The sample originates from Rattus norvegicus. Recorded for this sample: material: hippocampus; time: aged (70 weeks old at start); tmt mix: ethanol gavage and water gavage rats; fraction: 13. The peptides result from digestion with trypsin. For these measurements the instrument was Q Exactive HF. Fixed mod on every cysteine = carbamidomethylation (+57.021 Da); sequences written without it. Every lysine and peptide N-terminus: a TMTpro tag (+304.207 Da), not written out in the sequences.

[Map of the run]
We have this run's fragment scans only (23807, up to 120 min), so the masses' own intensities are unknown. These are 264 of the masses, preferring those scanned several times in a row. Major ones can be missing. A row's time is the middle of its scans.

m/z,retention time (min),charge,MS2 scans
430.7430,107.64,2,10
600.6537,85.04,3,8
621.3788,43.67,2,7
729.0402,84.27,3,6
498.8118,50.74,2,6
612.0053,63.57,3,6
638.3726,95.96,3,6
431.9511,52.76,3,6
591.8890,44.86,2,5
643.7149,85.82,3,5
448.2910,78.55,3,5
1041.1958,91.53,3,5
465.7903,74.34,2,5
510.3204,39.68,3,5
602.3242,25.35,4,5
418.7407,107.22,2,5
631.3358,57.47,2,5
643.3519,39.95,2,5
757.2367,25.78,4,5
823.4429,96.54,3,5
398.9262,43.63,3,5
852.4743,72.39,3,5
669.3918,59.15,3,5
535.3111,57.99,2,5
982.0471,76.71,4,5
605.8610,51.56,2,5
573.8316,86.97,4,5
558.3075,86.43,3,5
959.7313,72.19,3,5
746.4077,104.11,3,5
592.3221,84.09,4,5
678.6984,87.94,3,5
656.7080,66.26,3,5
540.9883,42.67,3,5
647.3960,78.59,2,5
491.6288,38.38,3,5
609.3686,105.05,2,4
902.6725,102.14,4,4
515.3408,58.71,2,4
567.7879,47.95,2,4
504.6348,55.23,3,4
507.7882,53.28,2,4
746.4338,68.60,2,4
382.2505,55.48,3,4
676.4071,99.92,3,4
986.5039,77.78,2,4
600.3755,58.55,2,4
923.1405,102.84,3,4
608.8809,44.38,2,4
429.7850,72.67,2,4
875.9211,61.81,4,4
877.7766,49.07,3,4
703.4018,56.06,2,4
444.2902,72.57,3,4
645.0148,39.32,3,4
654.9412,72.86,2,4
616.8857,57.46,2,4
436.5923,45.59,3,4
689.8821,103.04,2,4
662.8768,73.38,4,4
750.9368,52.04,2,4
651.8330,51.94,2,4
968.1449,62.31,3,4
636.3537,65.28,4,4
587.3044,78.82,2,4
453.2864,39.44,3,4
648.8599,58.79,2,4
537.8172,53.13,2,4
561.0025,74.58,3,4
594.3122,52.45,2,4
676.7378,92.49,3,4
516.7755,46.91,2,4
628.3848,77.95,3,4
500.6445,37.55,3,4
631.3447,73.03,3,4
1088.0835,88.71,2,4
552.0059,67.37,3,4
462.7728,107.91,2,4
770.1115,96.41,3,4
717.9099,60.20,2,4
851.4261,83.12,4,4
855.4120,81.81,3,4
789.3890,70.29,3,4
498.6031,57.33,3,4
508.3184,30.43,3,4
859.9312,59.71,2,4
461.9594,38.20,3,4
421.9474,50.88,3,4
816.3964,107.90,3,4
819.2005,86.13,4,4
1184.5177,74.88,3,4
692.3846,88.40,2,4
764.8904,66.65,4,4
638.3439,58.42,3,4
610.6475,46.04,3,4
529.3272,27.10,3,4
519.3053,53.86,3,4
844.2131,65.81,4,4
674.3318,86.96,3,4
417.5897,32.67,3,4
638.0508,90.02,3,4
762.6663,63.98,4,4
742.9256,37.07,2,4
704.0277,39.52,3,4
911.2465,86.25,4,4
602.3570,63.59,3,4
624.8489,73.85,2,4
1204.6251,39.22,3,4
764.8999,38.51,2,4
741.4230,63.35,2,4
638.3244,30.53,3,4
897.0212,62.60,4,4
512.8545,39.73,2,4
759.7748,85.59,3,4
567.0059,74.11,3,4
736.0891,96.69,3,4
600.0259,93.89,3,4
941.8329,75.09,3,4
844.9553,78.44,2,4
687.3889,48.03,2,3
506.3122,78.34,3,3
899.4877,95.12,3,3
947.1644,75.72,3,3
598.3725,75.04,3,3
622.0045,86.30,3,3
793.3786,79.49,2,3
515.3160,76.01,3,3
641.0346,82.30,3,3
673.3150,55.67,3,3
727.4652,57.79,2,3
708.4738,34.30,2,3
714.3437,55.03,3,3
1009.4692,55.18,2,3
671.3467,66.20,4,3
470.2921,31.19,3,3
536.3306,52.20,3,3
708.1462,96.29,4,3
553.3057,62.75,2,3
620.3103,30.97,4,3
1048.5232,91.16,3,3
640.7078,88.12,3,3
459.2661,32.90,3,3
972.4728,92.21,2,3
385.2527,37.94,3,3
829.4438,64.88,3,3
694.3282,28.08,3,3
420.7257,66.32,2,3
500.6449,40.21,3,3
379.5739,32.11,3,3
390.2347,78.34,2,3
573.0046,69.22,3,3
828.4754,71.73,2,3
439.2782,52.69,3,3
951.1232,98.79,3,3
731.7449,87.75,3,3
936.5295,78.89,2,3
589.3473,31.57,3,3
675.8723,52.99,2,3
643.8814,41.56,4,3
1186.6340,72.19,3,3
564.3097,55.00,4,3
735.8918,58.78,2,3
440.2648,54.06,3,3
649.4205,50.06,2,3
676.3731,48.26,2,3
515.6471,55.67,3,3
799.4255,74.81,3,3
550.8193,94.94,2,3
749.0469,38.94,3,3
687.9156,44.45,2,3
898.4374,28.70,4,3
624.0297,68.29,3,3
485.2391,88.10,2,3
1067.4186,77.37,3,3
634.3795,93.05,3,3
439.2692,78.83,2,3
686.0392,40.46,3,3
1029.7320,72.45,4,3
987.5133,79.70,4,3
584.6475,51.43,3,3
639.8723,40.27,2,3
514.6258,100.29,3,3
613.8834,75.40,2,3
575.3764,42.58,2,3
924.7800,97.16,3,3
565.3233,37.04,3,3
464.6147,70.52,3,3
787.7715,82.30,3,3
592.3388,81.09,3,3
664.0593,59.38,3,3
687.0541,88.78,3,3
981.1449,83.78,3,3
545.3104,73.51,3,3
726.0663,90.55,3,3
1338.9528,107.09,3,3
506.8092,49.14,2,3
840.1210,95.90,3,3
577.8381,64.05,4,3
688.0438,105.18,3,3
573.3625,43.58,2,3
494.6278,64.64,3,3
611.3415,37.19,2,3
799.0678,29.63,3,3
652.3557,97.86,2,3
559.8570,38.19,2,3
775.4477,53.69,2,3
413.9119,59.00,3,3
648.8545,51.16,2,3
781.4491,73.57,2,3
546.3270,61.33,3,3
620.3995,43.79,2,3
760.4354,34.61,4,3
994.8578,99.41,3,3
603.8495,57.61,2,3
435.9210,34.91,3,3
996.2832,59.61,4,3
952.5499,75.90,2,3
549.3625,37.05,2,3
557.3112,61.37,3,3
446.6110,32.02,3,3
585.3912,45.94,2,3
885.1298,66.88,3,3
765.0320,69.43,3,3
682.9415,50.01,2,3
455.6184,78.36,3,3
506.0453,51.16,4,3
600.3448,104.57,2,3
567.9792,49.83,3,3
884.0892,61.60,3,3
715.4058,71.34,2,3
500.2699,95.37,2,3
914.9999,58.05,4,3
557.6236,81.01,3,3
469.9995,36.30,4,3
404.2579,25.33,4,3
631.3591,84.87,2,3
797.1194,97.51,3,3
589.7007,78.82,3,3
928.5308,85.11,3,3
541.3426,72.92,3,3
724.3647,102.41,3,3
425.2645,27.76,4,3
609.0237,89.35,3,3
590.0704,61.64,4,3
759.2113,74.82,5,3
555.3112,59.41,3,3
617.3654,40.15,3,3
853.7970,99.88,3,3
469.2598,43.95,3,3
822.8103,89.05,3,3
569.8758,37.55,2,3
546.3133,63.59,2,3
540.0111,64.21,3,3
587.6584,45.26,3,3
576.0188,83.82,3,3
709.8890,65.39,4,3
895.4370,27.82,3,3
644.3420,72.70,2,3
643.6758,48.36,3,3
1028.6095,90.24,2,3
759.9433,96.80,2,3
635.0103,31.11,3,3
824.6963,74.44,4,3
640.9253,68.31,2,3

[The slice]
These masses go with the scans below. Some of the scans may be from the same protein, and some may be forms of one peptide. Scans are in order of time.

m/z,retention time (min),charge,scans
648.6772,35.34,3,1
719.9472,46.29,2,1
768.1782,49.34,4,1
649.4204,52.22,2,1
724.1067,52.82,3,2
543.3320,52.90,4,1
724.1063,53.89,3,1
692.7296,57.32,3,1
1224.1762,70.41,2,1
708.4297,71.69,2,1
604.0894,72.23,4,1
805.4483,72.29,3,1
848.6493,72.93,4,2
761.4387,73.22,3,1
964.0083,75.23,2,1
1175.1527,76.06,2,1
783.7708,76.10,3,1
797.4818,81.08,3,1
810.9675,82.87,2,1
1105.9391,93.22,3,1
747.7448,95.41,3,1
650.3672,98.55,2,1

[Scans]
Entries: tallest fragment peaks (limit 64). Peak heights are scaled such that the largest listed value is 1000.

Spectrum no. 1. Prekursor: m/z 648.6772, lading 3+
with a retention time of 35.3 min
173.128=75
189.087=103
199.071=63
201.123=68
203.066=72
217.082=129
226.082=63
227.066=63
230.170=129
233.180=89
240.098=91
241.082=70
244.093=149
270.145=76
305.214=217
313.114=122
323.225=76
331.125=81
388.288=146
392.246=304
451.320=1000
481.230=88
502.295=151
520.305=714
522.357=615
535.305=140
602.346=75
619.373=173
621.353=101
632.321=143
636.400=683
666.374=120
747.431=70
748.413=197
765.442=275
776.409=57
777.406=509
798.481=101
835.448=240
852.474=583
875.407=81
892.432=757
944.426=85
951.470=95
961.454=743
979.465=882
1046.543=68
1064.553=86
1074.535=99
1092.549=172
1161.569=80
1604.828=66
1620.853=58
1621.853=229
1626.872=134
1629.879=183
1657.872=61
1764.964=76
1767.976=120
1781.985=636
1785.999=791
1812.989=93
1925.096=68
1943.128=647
Likeliest peptide: SQEQDSLSENAK - 99%
Peak identities:
* 173.128 = int(SL-CO)
* 189.087 = int(SE-CO)
* 199.071 = int(SE-H2O)
* 201.123 = int(SL)
* 203.066 = int(DS)
* 217.082 = int(SE)
* 244.093 = int(QD)
* 305.214 = intact tag
* 313.114 = int(QDS-H2O)
* 331.125 = int(QDS)
* 392.246 = b1
* 451.320 = y1
* 502.295 = b2-H2O
* 520.305 = b2
* 522.357 = y2
* 619.373 = y3-NH3
* 621.353 = a3
* 632.321 = b3-NH3
* 636.400 = y3
* 747.431 = y4-H2O
* 748.413 = y4-NH3
* 765.442 = y4
* 777.406 = b4
* 835.448 = y5-NH3
* 852.474 = y5
* 875.407 = b5-NH3
* 892.432 = b5
* 951.470 = a6
* 961.454 = b6-H2O
* 979.465 = b6
* 1064.553 = a7
* 1074.535 = b7-H2O
* 1092.549 = b7
* 1161.569 = b8-H2O

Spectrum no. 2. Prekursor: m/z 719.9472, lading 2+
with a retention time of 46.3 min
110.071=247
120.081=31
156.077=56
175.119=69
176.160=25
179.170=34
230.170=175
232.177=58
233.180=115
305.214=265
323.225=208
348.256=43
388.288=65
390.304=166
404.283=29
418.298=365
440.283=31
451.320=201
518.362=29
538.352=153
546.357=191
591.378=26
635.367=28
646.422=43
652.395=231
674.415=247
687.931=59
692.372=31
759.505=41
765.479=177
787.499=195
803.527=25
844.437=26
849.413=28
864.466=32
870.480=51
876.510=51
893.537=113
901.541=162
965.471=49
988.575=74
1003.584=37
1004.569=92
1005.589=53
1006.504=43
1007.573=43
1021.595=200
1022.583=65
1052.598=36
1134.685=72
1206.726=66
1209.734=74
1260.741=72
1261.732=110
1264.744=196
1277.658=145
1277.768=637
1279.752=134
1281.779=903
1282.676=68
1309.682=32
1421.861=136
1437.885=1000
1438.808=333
Likeliest peptide: IQQLNSK - 99%
Peak identities:
* 305.214 = intact tag
* 390.304 = a1
* 418.298 = b1
* 451.320 = y1
* 518.362 = a2
* 538.352 = y2
* 546.357 = b2
* 635.367 = y3-NH3
* 646.422 = a3
* 652.395 = y3
* 674.415 = b3
* 759.505 = a4
* 765.479 = y4
* 787.499 = b4
* 876.510 = y5-NH3
* 893.537 = y5
* 901.541 = b5
* 988.575 = b6
* 1003.584 = y6-H2O
* 1004.569 = y6-NH3
* 1021.595 = y6

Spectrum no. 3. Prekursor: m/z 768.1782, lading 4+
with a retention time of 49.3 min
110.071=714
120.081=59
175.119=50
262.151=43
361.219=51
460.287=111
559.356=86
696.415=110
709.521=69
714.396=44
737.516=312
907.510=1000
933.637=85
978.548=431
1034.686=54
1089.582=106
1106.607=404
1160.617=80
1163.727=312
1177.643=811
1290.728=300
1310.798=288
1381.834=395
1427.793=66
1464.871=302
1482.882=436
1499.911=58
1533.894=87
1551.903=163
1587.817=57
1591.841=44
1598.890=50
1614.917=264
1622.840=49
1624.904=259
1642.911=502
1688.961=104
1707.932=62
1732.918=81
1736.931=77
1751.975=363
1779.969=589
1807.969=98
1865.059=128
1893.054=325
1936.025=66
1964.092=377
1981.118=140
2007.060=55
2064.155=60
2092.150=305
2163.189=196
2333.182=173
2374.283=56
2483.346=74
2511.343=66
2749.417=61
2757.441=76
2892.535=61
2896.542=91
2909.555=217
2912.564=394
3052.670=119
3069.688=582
Likeliest peptide: KPVTEFATCHLAQAPNHVVVSR - 99%
Peak identities:
* 110.071 = imm(H)
* 120.081 = imm(F)
* 175.119 = y1
* 262.151 = y2
* 361.219 = y3
* 460.287 = y4
* 559.356 = y5
* 696.415 = y6
* 709.521 = a1
* 714.396 = y13²⁺
* 737.516 = b1
* 907.510 = y8
* 933.637 = b3
* 978.548 = y9
* 1034.686 = b4
* 1089.582 = y10-NH3
* 1106.607 = y10
* 1160.617 = y11-NH3
* 1163.727 = b5
* 1177.643 = y11
* 1290.728 = y12
* 1310.798 = b6
* 1381.834 = b7
* 1427.793 = y13
* 1464.871 = b8-H2O
* 1482.882 = b8
* 1587.817 = y14
* 1614.917 = a9
* 1624.904 = b9-H2O
* 1642.911 = b9
* 1751.975 = a10
* 1779.969 = b10
* 1865.059 = a11
* 1893.054 = b11
* 1964.092 = b12
* 2064.155 = a13
* 2092.150 = b13
* 2163.189 = b14
* 2333.182 = y21
* 2374.283 = b16
* 2483.346 = a17
* 2511.343 = b17
* 3069.688 = prec

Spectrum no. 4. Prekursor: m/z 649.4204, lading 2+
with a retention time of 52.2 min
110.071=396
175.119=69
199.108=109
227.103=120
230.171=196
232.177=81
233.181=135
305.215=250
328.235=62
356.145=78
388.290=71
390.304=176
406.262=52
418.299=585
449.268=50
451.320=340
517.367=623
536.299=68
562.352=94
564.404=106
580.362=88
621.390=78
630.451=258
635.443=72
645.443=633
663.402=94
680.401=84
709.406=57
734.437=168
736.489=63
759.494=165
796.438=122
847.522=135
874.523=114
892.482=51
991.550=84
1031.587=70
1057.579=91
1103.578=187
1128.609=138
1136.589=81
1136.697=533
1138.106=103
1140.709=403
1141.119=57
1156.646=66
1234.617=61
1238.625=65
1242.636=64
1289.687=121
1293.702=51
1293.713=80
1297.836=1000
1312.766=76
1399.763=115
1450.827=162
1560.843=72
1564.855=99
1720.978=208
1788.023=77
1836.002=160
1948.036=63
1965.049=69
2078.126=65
Likeliest peptide: GSLTAIK - 90%
Peak identities:
* 305.215 = intact tag
* 449.268 = b2
* 451.320 = y1
* 562.352 = b3
* 564.404 = y2
* 635.443 = y3
* 663.402 = b4
* 734.437 = b5
* 736.489 = y4
* 847.522 = b6
* 1297.836 = prec

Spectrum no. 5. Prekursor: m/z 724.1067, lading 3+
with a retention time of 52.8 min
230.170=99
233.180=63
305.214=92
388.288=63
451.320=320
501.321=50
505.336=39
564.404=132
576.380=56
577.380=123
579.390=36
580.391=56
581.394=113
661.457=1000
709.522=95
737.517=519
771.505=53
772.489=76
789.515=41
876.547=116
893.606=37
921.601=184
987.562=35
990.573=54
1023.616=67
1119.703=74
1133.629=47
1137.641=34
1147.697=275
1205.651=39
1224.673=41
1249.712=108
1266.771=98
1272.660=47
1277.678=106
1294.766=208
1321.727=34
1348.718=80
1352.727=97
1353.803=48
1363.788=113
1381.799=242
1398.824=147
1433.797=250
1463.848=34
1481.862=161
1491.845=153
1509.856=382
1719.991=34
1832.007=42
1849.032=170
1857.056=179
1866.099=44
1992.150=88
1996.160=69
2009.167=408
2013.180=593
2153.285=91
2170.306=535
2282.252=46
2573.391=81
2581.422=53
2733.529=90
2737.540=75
Likeliest peptide: KPSPEFSQPLK - 99%
Peak identities:
* 305.214 = intact tag
* 451.320 = y1
* 501.321 = b4-NH3²⁺
* 564.404 = y2
* 661.457 = y3
* 709.522 = a1
* 737.517 = b1
* 771.505 = y4-H2O
* 772.489 = y4-NH3
* 789.515 = y4
* 876.547 = y5
* 893.606 = a3
* 921.601 = b3
* 1023.616 = y6
* 1119.703 = a5
* 1147.697 = b5
* 1249.712 = y8
* 1266.771 = a6
* 1294.766 = b6
* 1353.803 = a7
* 1363.788 = b7-H2O
* 1381.799 = b7
* 1433.797 = y10
* 1481.862 = a8
* 1491.845 = b8-H2O
* 1509.856 = b8
* 1719.991 = b10
* 2170.306 = prec

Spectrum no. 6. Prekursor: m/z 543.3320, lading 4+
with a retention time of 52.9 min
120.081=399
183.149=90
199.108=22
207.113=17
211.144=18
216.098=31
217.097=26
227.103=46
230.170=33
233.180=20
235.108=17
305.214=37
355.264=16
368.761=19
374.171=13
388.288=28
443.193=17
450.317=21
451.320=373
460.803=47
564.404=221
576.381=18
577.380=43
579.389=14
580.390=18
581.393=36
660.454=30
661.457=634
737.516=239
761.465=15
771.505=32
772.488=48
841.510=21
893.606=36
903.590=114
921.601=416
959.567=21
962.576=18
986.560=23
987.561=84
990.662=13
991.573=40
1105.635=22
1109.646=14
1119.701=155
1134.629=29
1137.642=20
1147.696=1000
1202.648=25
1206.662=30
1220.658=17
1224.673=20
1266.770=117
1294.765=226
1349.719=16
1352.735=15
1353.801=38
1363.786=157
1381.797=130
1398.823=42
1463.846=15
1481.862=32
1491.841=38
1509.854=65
The same neutral mass as scan 5, in a different charge state and at about the same time. The peaks in common include that scan's b3, b5, b6, b7, b8, y1, y2 and y3.
Likeliest peptide: KPSPEFSQPLK - 99%
Peak identities:
* 120.081 = imm(F)
* 183.149 = int(PL-CO)
* 199.108 = int(PE-CO)
* 207.113 = int(FS-CO)
* 211.144 = int(PL)
* 216.098 = int(SQ)
* 217.097 = int(FS-H2O)
* 227.103 = int(PE)
* 235.108 = int(FS)
* 305.214 = intact tag
* 374.171 = int(PEF)
* 451.320 = y1
* 564.404 = y2
* 661.457 = y3
* 737.516 = b1
* 771.505 = y4-H2O
* 772.488 = y4-NH3
* 893.606 = a3
* 903.590 = b3-H2O
* 921.601 = b3
* 1119.701 = a5
* 1147.696 = b5
* 1266.770 = a6
* 1294.765 = b6
* 1353.801 = a7
* 1363.786 = b7-H2O
* 1381.797 = b7
* 1481.862 = a8
* 1491.841 = b8-H2O
* 1509.854 = b8

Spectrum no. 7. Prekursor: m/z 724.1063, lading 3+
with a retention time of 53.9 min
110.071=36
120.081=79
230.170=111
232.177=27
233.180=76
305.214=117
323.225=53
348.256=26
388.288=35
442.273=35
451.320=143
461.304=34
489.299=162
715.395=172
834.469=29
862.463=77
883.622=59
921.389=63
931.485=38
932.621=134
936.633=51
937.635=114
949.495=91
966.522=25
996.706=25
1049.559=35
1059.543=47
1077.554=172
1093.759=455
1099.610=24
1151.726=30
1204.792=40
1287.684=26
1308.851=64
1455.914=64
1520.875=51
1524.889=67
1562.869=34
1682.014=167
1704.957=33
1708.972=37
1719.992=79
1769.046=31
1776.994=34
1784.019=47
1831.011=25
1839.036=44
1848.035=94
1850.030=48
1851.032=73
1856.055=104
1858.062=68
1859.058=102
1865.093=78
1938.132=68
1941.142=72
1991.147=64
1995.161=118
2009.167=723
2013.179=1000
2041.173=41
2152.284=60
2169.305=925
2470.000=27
Likeliest peptide: PSPEFSQPLKK - 99%
Peak identities:
* 120.081 = imm(F)
* 305.214 = intact tag
* 451.320 = y1
* 461.304 = a2
* 489.299 = b2
* 715.395 = b4
* 834.469 = a5
* 862.463 = b5
* 883.622 = y2
* 931.485 = b6-H2O
* 949.495 = b6
* 996.706 = y3
* 1049.559 = a7
* 1059.543 = b7-H2O
* 1077.554 = b7
* 1093.759 = y4
* 1204.792 = y5-NH3
* 1287.684 = b9
* 1308.851 = y6
* 1455.914 = y7
* 1682.014 = y9
* 1719.992 = b10
* 1769.046 = y10

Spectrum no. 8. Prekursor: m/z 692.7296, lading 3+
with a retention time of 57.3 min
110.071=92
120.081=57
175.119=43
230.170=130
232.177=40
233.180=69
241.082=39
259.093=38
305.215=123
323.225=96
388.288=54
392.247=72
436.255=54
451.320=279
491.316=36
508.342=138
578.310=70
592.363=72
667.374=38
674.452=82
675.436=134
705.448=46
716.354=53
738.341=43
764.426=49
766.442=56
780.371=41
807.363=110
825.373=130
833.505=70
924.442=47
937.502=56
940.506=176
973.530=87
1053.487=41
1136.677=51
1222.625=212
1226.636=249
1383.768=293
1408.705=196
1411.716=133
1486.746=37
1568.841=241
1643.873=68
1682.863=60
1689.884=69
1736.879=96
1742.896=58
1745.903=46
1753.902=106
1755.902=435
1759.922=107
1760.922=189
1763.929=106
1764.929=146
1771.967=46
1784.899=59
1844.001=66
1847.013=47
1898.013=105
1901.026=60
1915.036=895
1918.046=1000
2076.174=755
Likeliest peptide: SVTLQFRPGYDGK - 99%
Peak identities:
* 120.081 = imm(F)
* 305.215 = intact tag
* 392.247 = b1
* 451.320 = y1
* 491.316 = b2
* 508.342 = y2
* 592.363 = b3
* 705.448 = b4
* 833.505 = b5
* 940.506 = y6
* 1136.677 = b7
* 1568.841 = b11
* 2076.174 = prec

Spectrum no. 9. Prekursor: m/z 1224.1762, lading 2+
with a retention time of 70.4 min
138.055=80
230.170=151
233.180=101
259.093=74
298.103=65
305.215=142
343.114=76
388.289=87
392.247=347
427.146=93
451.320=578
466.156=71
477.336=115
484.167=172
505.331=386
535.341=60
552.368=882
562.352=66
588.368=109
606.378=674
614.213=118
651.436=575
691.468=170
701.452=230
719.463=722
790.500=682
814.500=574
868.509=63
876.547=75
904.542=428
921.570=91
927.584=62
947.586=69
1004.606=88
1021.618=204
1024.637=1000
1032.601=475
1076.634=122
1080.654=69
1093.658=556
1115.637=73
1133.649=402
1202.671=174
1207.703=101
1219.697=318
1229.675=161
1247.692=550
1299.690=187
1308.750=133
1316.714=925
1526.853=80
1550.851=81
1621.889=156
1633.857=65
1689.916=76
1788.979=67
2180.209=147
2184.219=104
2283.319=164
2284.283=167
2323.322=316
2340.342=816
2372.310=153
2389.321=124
Likeliest peptide: SITIANQTNCP[Oxidation]LYVTK - 75%
Peak identities:
* 305.215 = intact tag
* 392.247 = b1
* 451.320 = y1
* 477.336 = a2
* 505.331 = b2
* 535.341 = y2-NH3
* 552.368 = y2
* 588.368 = b3-H2O
* 606.378 = b3
* 651.436 = y3
* 691.468 = a4
* 701.452 = b4-H2O
* 719.463 = b4
* 790.500 = b5
* 814.500 = y4
* 876.547 = a6
* 904.542 = b6
* 927.584 = y5
* 1004.606 = a7
* 1032.601 = b7
* 1115.637 = b8-H2O
* 1133.649 = b8
* 1219.697 = a9
* 1229.675 = b9-H2O
* 1247.692 = b9
* 1633.857 = b12

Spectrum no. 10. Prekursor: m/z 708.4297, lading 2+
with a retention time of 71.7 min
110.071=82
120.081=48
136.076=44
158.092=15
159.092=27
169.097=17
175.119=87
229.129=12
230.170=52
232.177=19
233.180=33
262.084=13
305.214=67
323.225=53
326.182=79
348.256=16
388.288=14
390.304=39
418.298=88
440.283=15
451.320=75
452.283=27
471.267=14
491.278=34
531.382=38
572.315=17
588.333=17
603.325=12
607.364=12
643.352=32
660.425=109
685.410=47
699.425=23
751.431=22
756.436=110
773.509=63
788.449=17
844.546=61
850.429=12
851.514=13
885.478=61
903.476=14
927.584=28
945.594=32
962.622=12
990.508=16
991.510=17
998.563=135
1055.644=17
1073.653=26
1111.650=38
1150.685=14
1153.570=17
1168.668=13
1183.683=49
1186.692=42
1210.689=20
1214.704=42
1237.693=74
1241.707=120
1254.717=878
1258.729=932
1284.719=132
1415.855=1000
Likeliest peptide: LLELATQPAR - 99%
Peak identities:
* 158.092 = y1-NH3
* 175.119 = y1
* 229.129 = y2-NH3
* 305.214 = intact tag
* 326.182 = y3-NH3
* 390.304 = a1
* 418.298 = b1
* 471.267 = y4
* 531.382 = b2
* 572.315 = y5
* 643.352 = y6
* 660.425 = b3
* 699.425 = prec-H2O²⁺
* 756.436 = y7
* 773.509 = b4
* 844.546 = b5
* 885.478 = y8
* 927.584 = b6-H2O
* 945.594 = b6
* 998.563 = y9
* 1055.644 = b7-H2O
* 1073.653 = b7
* 1415.855 = prec

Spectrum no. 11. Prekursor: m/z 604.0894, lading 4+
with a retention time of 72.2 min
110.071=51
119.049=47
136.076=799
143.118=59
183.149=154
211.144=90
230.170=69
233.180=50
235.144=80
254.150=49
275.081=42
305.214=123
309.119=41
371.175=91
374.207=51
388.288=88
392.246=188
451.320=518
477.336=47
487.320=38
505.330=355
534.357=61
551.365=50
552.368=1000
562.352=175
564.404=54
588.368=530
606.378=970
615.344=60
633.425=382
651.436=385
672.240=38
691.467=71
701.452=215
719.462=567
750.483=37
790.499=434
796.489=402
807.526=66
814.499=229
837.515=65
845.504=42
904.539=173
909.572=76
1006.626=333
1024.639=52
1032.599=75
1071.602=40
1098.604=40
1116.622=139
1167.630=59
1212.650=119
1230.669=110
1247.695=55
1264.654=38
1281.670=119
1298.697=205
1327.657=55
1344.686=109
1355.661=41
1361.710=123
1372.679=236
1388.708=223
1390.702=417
Likeliest peptide: SITIANQT[Dehydrated]NCPLYVTK - 60%
Peak identities:
* 136.076 = imm(Y)
* 183.149 = int(PL-CO)
* 211.144 = int(PL)
* 275.081 = int(NC)
* 305.214 = intact tag
* 371.175 = int(CPL)
* 374.207 = int(PLY)
* 392.246 = b1
* 451.320 = y1
* 477.336 = a2
* 487.320 = b2-H2O
* 505.330 = b2
* 534.357 = y2-H2O
* 552.368 = y2
* 588.368 = b3-H2O
* 606.378 = b3
* 633.425 = y3-H2O
* 651.436 = y3
* 691.467 = a4
* 701.452 = b4-H2O
* 719.462 = b4
* 790.499 = b5
* 796.489 = y4-H2O
* 814.499 = y4
* 904.539 = b6
* 909.572 = y5-H2O
* 1006.626 = y6-H2O
* 1024.639 = y6
* 1032.599 = b7
* 1098.604 = b8-NH3
* 1167.630 = y7-NH3
* 1212.650 = b9-NH3
* 1372.679 = b10-NH3

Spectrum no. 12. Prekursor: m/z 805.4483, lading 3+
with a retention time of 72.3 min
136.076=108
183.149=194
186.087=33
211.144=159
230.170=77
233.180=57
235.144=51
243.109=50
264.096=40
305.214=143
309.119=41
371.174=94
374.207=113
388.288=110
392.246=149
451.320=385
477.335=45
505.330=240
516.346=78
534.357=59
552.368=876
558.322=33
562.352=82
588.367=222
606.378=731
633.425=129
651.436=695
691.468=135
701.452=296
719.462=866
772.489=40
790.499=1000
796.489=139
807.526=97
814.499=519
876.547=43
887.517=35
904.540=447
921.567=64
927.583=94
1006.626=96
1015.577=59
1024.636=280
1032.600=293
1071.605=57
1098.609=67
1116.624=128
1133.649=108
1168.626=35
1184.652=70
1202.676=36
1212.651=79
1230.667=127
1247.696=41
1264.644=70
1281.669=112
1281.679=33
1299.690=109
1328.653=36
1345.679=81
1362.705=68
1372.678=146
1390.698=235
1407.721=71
Likeliest peptide: SITIANQTN[Ammonia-loss]CPLYVTK - 60%; or SITIANQ[Ammonia-loss]TNCPLYVTK - 10%
The peaks do not settle the modification site.
Peak identities under the best match:
* 136.076 = imm(Y)
* 183.149 = int(PL-CO)
* 186.087 = int(AN)
* 211.144 = int(PL)
* 243.109 = int(NQ)
* 305.214 = intact tag
* 371.174 = int(CPL)
* 374.207 = int(PLY)
* 392.246 = b1
* 451.320 = y1
* 477.335 = a2
* 505.330 = b2
* 534.357 = y2-H2O
* 552.368 = y2
* 588.367 = b3-H2O
* 606.378 = b3
* 633.425 = y3-H2O
* 651.436 = y3
* 691.468 = a4
* 701.452 = b4-H2O
* 719.462 = b4
* 772.489 = b5-H2O
* 790.499 = b5
* 796.489 = y4-H2O
* 814.499 = y4
* 876.547 = a6
* 887.517 = b6-NH3
* 904.540 = b6
* 927.583 = y5
* 1006.626 = y6-H2O
* 1015.577 = b7-NH3
* 1024.636 = y6
* 1032.600 = b7
* 1116.624 = b8-NH3
* 1133.649 = b8
* 1202.676 = a9
* 1212.651 = b9-H2O
* 1230.667 = b9
* 1281.679 = y8
* 1362.705 = a10
* 1372.678 = b10-H2O
* 1390.698 = b10

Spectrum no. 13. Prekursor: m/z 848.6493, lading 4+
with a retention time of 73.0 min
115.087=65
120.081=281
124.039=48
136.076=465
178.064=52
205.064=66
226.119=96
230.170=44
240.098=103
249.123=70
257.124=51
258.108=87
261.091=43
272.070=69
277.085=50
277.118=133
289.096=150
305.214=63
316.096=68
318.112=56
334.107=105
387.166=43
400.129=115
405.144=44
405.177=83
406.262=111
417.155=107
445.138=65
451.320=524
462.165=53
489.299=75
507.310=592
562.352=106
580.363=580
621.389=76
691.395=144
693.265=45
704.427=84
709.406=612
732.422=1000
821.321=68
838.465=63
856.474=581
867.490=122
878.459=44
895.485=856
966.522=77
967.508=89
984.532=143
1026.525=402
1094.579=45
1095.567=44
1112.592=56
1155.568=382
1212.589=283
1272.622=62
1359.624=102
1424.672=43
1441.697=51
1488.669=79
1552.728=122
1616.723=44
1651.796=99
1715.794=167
Likeliest peptide: TTPQYMEGM[Oxidation]EQVFEQCQQFEEK - 99%
Peak identities:
* 120.081 = imm(F)
* 136.076 = imm(Y)
* 205.064 = int(GM[Oxidation])
* 226.119 = int(PQ)
* 240.098 = int(EQ-H2O)
* 249.123 = int(FE-CO)
* 257.124 = int(QQ)
* 258.108 = int(EQ)
* 261.091 = int(ME)
* 277.085 = int(M[Oxidation]E)
* 277.118 = int(FE)
* 289.096 = int(QC)
* 305.214 = intact tag
* 316.096 = int(EGM[Oxidation]-H2O)
* 318.112 = int(MEG)
* 334.107 = int(EGM[Oxidation])
* 387.166 = int(FEQ-H2O)
* 405.144 = int(M[Oxidation]EQ)
* 405.177 = int(FEQ)
* 406.262 = b1
* 417.155 = int(QCQ)
* 451.320 = y1
* 462.165 = int(GM[Oxidation]EQ)
* 489.299 = b2-H2O
* 507.310 = b2
* 562.352 = y2-H2O
* 580.363 = y2
* 691.395 = y3-H2O
* 704.427 = a4
* 709.406 = y3
* 732.422 = b4
* 838.465 = y4-H2O
* 856.474 = y4
* 867.490 = a5
* 878.459 = b5-NH3
* 895.485 = b5
* 966.522 = y5-H2O
* 967.508 = y5-NH3
* 984.532 = y5
* 1026.525 = b6
* 1094.579 = y6-H2O
* 1095.567 = y6-NH3
* 1112.592 = y6
* 1155.568 = b7
* 1212.589 = b8
* 1272.622 = y7
* 1359.624 = b9
* 1424.672 = b10-CH4SO
* 1488.669 = b10
* 1552.728 = b11-CH4SO
* 1616.723 = b11
* 1651.796 = b12-CH4SO
* 1715.794 = b12

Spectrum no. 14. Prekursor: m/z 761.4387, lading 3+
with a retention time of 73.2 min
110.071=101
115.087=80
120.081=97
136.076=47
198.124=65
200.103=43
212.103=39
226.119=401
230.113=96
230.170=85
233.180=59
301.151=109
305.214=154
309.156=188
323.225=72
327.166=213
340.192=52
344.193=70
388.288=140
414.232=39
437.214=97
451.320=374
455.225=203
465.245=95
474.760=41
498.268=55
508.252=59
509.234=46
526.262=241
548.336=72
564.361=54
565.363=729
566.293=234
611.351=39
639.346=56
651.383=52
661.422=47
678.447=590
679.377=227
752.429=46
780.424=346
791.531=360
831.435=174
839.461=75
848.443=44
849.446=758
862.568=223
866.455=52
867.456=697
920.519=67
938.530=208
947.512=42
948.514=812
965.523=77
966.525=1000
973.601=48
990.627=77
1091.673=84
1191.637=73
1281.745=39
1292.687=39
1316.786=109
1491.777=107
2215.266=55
Likeliest peptide: CTLTSVPQTQALLNK - 99%
Peak identities:
* 198.124 = int(PQ-CO)
* 200.103 = int(QA)
* 212.103 = int(QT-H2O)
* 226.119 = int(PQ)
* 230.113 = int(QT)
* 301.151 = int(TQA)
* 305.214 = intact tag
* 309.156 = int(PQT-H2O)
* 327.166 = int(PQT)
* 414.232 = int(TQAL)
* 451.320 = y1
* 455.225 = int(PQTQ)
* 465.245 = b1
* 526.262 = int(PQTQA)
* 548.336 = y2-NH3
* 565.363 = y2
* 566.293 = b2
* 639.346 = int(PQTQAL)
* 651.383 = a3
* 661.422 = y3-NH3
* 678.447 = y3
* 679.377 = b3
* 752.429 = a4
* 780.424 = b4
* 791.531 = y4
* 839.461 = a5
* 849.446 = b5-H2O
* 862.568 = y5
* 867.456 = b5
* 938.530 = a6
* 948.514 = b6-H2O
* 966.525 = b6
* 973.601 = y6-NH3
* 990.627 = y6
* 1091.673 = y7
* 1191.637 = b8
* 1292.687 = b9
* 1316.786 = y9
* 1491.777 = b11

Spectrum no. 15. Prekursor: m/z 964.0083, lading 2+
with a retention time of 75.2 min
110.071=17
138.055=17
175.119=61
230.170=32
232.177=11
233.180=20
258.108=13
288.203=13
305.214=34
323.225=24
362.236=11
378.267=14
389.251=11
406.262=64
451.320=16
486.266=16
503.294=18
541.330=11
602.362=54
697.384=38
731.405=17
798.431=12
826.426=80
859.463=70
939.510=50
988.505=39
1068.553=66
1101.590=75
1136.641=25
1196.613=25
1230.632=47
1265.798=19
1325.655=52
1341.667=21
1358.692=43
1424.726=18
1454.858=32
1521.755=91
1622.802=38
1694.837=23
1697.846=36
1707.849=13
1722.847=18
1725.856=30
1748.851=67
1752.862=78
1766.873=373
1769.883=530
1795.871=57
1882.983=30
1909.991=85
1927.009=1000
Likeliest peptide: TYQELEQEVNTLR - 99%
Peak identities:
* 175.119 = y1
* 288.203 = y2
* 305.214 = intact tag
* 378.267 = a1
* 389.251 = y3
* 406.262 = b1
* 486.266 = y4-NH3
* 503.294 = y4
* 541.330 = a2
* 602.362 = y5
* 697.384 = b3
* 731.405 = y6
* 798.431 = a4
* 826.426 = b4
* 859.463 = y7
* 939.510 = b5
* 988.505 = y8
* 1068.553 = b6
* 1101.590 = y9
* 1196.613 = b7
* 1230.632 = y10
* 1325.655 = b8
* 1341.667 = y11-NH3
* 1358.692 = y11
* 1424.726 = b9
* 1521.755 = y12
* 1927.009 = prec

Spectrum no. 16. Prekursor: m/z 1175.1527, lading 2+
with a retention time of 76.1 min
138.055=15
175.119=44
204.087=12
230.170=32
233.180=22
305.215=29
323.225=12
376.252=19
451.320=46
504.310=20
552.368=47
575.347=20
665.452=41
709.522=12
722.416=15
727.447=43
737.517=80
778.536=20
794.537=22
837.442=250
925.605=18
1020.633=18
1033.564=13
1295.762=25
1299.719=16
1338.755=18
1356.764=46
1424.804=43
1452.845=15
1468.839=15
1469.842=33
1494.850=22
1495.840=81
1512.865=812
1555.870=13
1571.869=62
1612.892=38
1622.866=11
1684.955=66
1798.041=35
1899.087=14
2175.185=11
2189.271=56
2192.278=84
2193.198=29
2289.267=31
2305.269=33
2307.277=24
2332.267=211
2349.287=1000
Likeliest peptide: AGAAFDPVSFAQRPQTLLR - 90%
Peak identities:
* 175.119 = y1
* 305.215 = intact tag
* 376.252 = b1
* 504.310 = b3
* 575.347 = b4
* 722.416 = b5
* 727.447 = y6
* 837.442 = b6
* 1033.564 = b8
* 1299.719 = y11-NH3
* 1494.850 = y13-H2O
* 1495.840 = y13-NH3
* 1512.865 = y13
* 1622.866 = b13
* 2175.185 = b18
* 2349.287 = prec

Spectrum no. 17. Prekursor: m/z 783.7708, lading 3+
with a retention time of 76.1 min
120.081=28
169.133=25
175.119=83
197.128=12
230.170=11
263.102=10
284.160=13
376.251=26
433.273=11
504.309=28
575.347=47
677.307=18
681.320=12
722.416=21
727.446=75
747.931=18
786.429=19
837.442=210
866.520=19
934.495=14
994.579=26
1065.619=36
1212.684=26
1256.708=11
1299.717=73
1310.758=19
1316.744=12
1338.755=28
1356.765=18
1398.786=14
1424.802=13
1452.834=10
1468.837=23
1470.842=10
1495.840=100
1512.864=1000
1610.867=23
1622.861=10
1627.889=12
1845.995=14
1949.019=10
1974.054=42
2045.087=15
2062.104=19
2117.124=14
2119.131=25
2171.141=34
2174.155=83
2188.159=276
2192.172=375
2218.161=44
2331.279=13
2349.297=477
Same neutral mass as scan 16, at another charge and at about the same time. Recurring here: scan 16's b3, b4, b5, b6, b13, y1, y6 and y13.
Likeliest peptide: AGAAFDPVSFAQRPQTLLR - 99%
Peak identities:
* 120.081 = imm(F)
* 169.133 = int(PV-CO)
* 175.119 = y1
* 197.128 = int(PV)
* 263.102 = int(FD)
* 284.160 = int(PVS)
* 376.251 = b1
* 433.273 = b2
* 504.309 = b3
* 575.347 = b4
* 722.416 = b5
* 727.446 = y6
* 747.931 = y13-H2O²⁺
* 837.442 = b6
* 866.520 = y7-NH3
* 934.495 = b7
* 994.579 = y8-NH3
* 1065.619 = y9-NH3
* 1212.684 = y10-NH3
* 1299.717 = y11-NH3
* 1316.744 = y11
* 1398.786 = y12-NH3
* 1495.840 = y13-NH3
* 1512.864 = y13
* 1610.867 = y14-NH3
* 1622.861 = b13
* 1627.889 = y14
* 1845.995 = y16
* 1949.019 = b16
* 1974.054 = y18
* 2045.087 = b17-NH3
* 2062.104 = b17
* 2349.297 = prec

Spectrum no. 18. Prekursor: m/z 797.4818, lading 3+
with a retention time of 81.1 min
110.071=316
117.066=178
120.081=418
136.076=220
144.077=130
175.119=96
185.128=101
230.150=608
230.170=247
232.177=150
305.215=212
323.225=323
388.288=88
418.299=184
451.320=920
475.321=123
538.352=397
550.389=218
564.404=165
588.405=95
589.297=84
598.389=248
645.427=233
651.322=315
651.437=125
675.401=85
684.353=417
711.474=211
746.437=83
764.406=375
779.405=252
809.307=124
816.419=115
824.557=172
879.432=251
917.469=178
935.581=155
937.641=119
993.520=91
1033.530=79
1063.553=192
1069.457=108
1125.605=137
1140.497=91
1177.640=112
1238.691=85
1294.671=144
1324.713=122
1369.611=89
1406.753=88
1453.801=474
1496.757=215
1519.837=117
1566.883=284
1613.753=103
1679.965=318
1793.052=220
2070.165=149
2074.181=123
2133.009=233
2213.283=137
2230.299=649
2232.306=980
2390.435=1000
Likeliest peptide: LQEACKDILLFK - 99%
Peak identities:
* 120.081 = imm(F)
* 305.215 = intact tag
* 418.299 = b1
* 451.320 = y1
* 598.389 = y2
* 675.401 = b3
* 711.474 = y3
* 746.437 = b4
* 779.405 = int(ACKD)
* 824.557 = y4
* 937.641 = y5
* 1453.801 = b7
* 1566.883 = b8
* 1679.965 = b9
* 1793.052 = b10
* 2390.435 = prec

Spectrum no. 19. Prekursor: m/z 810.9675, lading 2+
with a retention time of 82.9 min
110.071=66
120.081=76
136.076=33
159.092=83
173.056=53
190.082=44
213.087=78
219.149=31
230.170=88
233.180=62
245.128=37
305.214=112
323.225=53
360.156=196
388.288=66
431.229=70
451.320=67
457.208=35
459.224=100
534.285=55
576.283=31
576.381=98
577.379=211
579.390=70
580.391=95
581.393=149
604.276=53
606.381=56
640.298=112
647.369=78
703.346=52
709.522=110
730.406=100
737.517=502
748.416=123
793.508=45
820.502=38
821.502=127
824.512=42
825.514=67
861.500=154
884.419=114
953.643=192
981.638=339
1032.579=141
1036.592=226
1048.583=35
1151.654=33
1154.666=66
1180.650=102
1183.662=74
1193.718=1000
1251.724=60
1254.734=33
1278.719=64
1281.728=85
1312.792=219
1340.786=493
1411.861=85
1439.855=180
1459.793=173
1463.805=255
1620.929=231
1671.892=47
Likeliest peptide: KPFPDFVY - 90%
Peak identities:
* 120.081 = imm(F)
* 136.076 = imm(Y)
* 305.214 = intact tag
* 360.156 = int(FPD)
* 457.208 = int(PFPD)
* 459.224 = int(PDFV)
* 604.276 = int(PFPDF)
* 640.298 = y5
* 703.346 = int(PFPDFV)
* 709.522 = a1
* 737.517 = b1
* 884.419 = y7
* 953.643 = a3
* 981.638 = b3
* 1193.718 = b5
* 1312.792 = a6
* 1340.786 = b6
* 1411.861 = a7
* 1439.855 = b7
* 1620.929 = prec

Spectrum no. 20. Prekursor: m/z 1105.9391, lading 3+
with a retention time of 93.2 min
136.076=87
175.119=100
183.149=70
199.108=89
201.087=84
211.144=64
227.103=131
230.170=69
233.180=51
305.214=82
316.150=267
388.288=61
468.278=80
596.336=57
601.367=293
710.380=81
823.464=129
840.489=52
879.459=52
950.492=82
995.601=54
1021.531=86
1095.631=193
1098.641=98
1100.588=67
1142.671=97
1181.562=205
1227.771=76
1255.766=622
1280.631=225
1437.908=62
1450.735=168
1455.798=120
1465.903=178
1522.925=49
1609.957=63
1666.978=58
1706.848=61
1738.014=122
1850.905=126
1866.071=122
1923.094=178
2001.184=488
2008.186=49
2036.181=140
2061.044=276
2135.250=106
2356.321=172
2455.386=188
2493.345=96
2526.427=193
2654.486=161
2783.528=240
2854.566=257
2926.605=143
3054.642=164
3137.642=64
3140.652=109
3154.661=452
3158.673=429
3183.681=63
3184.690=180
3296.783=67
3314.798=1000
Likeliest peptide: YQNLKPIGSGAQGIVCAAYDAILER - 99%
Peak identities:
* 136.076 = imm(Y)
* 175.119 = y1
* 305.214 = intact tag
* 468.278 = b1
* 596.336 = b2
* 601.367 = y5
* 710.380 = b3
* 823.464 = b4
* 879.459 = y7
* 950.492 = y8
* 1021.531 = y9
* 1181.562 = y10
* 1227.771 = a5
* 1255.766 = b5
* 1280.631 = y11
* 1437.908 = a7
* 1450.735 = y13
* 1465.903 = b7
* 1522.925 = b8
* 1609.957 = b9
* 1666.978 = b10
* 1706.848 = y16
* 1738.014 = b11
* 1850.905 = y18
* 1866.071 = b12
* 1923.094 = b13
* 2008.186 = a14
* 2036.181 = b14
* 2061.044 = y20
* 2135.250 = b15
* 2493.345 = y21

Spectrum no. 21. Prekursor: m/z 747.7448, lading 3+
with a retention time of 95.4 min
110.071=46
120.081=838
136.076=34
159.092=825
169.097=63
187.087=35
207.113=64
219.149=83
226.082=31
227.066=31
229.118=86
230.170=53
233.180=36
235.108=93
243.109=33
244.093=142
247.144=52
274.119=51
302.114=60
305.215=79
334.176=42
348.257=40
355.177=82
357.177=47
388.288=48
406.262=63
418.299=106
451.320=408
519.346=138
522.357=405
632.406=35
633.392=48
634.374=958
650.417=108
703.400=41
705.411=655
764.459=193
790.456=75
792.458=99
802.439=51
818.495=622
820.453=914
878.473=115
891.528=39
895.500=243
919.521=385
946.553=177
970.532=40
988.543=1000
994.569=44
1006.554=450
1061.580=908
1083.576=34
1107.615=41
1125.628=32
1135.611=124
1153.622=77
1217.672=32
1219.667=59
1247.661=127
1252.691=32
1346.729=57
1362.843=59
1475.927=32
Likeliest peptide: ITDAIQDWVMNQAK - 99%
Peak identities:
* 159.092 = imm(W)
* 243.109 = int(NQ)
* 244.093 = int(QD)
* 274.119 = int(DW-CO)
* 302.114 = int(DW)
* 305.215 = intact tag
* 357.177 = int(IQD)
* 418.299 = b1
* 451.320 = y1
* 519.346 = b2
* 522.357 = y2
* 632.406 = y3-H2O
* 633.392 = y3-NH3
* 634.374 = b3
* 650.417 = y3
* 705.411 = b4
* 764.459 = y4
* 818.495 = b5
* 878.473 = y5-NH3
* 895.500 = y5
* 946.553 = b6
* 994.569 = y6
* 1061.580 = b7
* 1219.667 = a8
* 1247.661 = b8
* 1346.729 = b9

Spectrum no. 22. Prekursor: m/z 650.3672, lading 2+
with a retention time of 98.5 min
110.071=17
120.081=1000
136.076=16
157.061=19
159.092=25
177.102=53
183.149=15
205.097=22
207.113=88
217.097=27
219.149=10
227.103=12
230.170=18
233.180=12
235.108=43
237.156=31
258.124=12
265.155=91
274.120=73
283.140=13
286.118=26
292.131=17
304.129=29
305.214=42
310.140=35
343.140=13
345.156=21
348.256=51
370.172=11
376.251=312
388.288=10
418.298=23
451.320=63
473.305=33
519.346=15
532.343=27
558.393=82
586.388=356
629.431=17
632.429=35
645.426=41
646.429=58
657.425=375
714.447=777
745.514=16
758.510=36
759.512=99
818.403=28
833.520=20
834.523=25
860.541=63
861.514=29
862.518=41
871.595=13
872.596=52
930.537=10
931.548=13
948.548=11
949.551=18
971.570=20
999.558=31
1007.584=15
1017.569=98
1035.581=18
Likeliest peptide: APIAGFSSFV - 99%
Peak identities:
* 120.081 = imm(F)
* 177.102 = int(GF-CO)
* 205.097 = int(GF)
* 207.113 = int(FS-CO)
* 217.097 = int(FS-H2O)
* 235.108 = int(FS)
* 265.155 = y2
* 274.120 = int(GFS-H2O)
* 292.131 = int(GFS)
* 305.214 = intact tag
* 348.256 = a1
* 376.251 = b1
* 473.305 = b2
* 558.393 = a3
* 586.388 = b3
* 629.431 = a4
* 657.425 = b4
* 714.447 = b5
* 833.520 = a6
* 861.514 = b6
* 930.537 = b7-H2O
* 948.548 = b7
* 1007.584 = a8
* 1017.569 = b8-H2O
* 1035.581 = b8

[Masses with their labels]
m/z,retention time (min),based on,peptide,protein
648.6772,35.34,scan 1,SQEQDSLSENAK,Golgb1
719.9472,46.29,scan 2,IQQLNSK,Golgb1
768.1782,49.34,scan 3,KPVTEFATCHLAQAPNHVVVSR,Tf
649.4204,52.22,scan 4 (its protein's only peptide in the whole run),GSLTAIK,Timm17a (rests on one peptide)
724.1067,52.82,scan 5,KPSPEFSQPLK,Tmx1
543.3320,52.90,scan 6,KPSPEFSQPLK,Tmx1
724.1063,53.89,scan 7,PSPEFSQPLKK,Tmx1
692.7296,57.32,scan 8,SVTLQFRPGYDGK,Sdk2
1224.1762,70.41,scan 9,SITIANQTNCP[Oxidation]LYVTK (uncertain),"Dpysl2, if the peptide is right"
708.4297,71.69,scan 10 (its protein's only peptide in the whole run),LLELATQPAR,Tmem192 (rests on one peptide)
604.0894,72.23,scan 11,SITIANQT[Dehydrated]NCPLYVTK (uncertain),"Dpysl2, if the peptide is right"
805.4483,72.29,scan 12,SITIANQTN[Ammonia-loss]CPLYVTK (uncertain),"Dpysl2, if the peptide is right"
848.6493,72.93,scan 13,TTPQYMEGM[Oxidation]EQVFEQCQQFEEK,Pacsin1
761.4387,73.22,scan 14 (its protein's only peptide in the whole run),CTLTSVPQTQALLNK,Sec24a (rests on one peptide)
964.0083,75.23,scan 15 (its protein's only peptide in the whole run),TYQELEQEVNTLR,Rasgrp1 (rests on one peptide)
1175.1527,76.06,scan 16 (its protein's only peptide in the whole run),AGAAFDPVSFAQRPQTLLR,Syngr3 (rests on one peptide)
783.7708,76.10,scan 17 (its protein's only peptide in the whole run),AGAAFDPVSFAQRPQTLLR,Syngr3 (rests on one peptide)
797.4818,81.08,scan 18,LQEACKDILLFK,Prkar2b (or a close relative)
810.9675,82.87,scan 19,KPFPDFVY,Dpysl2
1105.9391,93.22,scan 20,YQNLKPIGSGAQGIVCAAYDAILER,Mapk8
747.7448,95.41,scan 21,ITDAIQDWVMNQAK,Ctps2
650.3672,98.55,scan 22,APIAGFSSFV,Sdk2

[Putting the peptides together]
- Scans 1 and 2: 2 peptides of Golgin B1 (Golgb1, G3V6A8). These scans cover residues 1774-1785 and 3016-3022 of its 3228 residues.
- Scans 5, 6 and 7: 2 peptides of Thioredoxin-related transmembrane protein 1 (Tmx1, A0A8I6A1Z5). These scans cover residues 291-302 of its 348 residues.
- Scans 8 and 22: 2 peptides of Sidekick cell adhesion molecule 2 (Sdk2, A0A0G2K999). These scans cover residues 1011-1023 and 2166-2175 of its 2175 residues.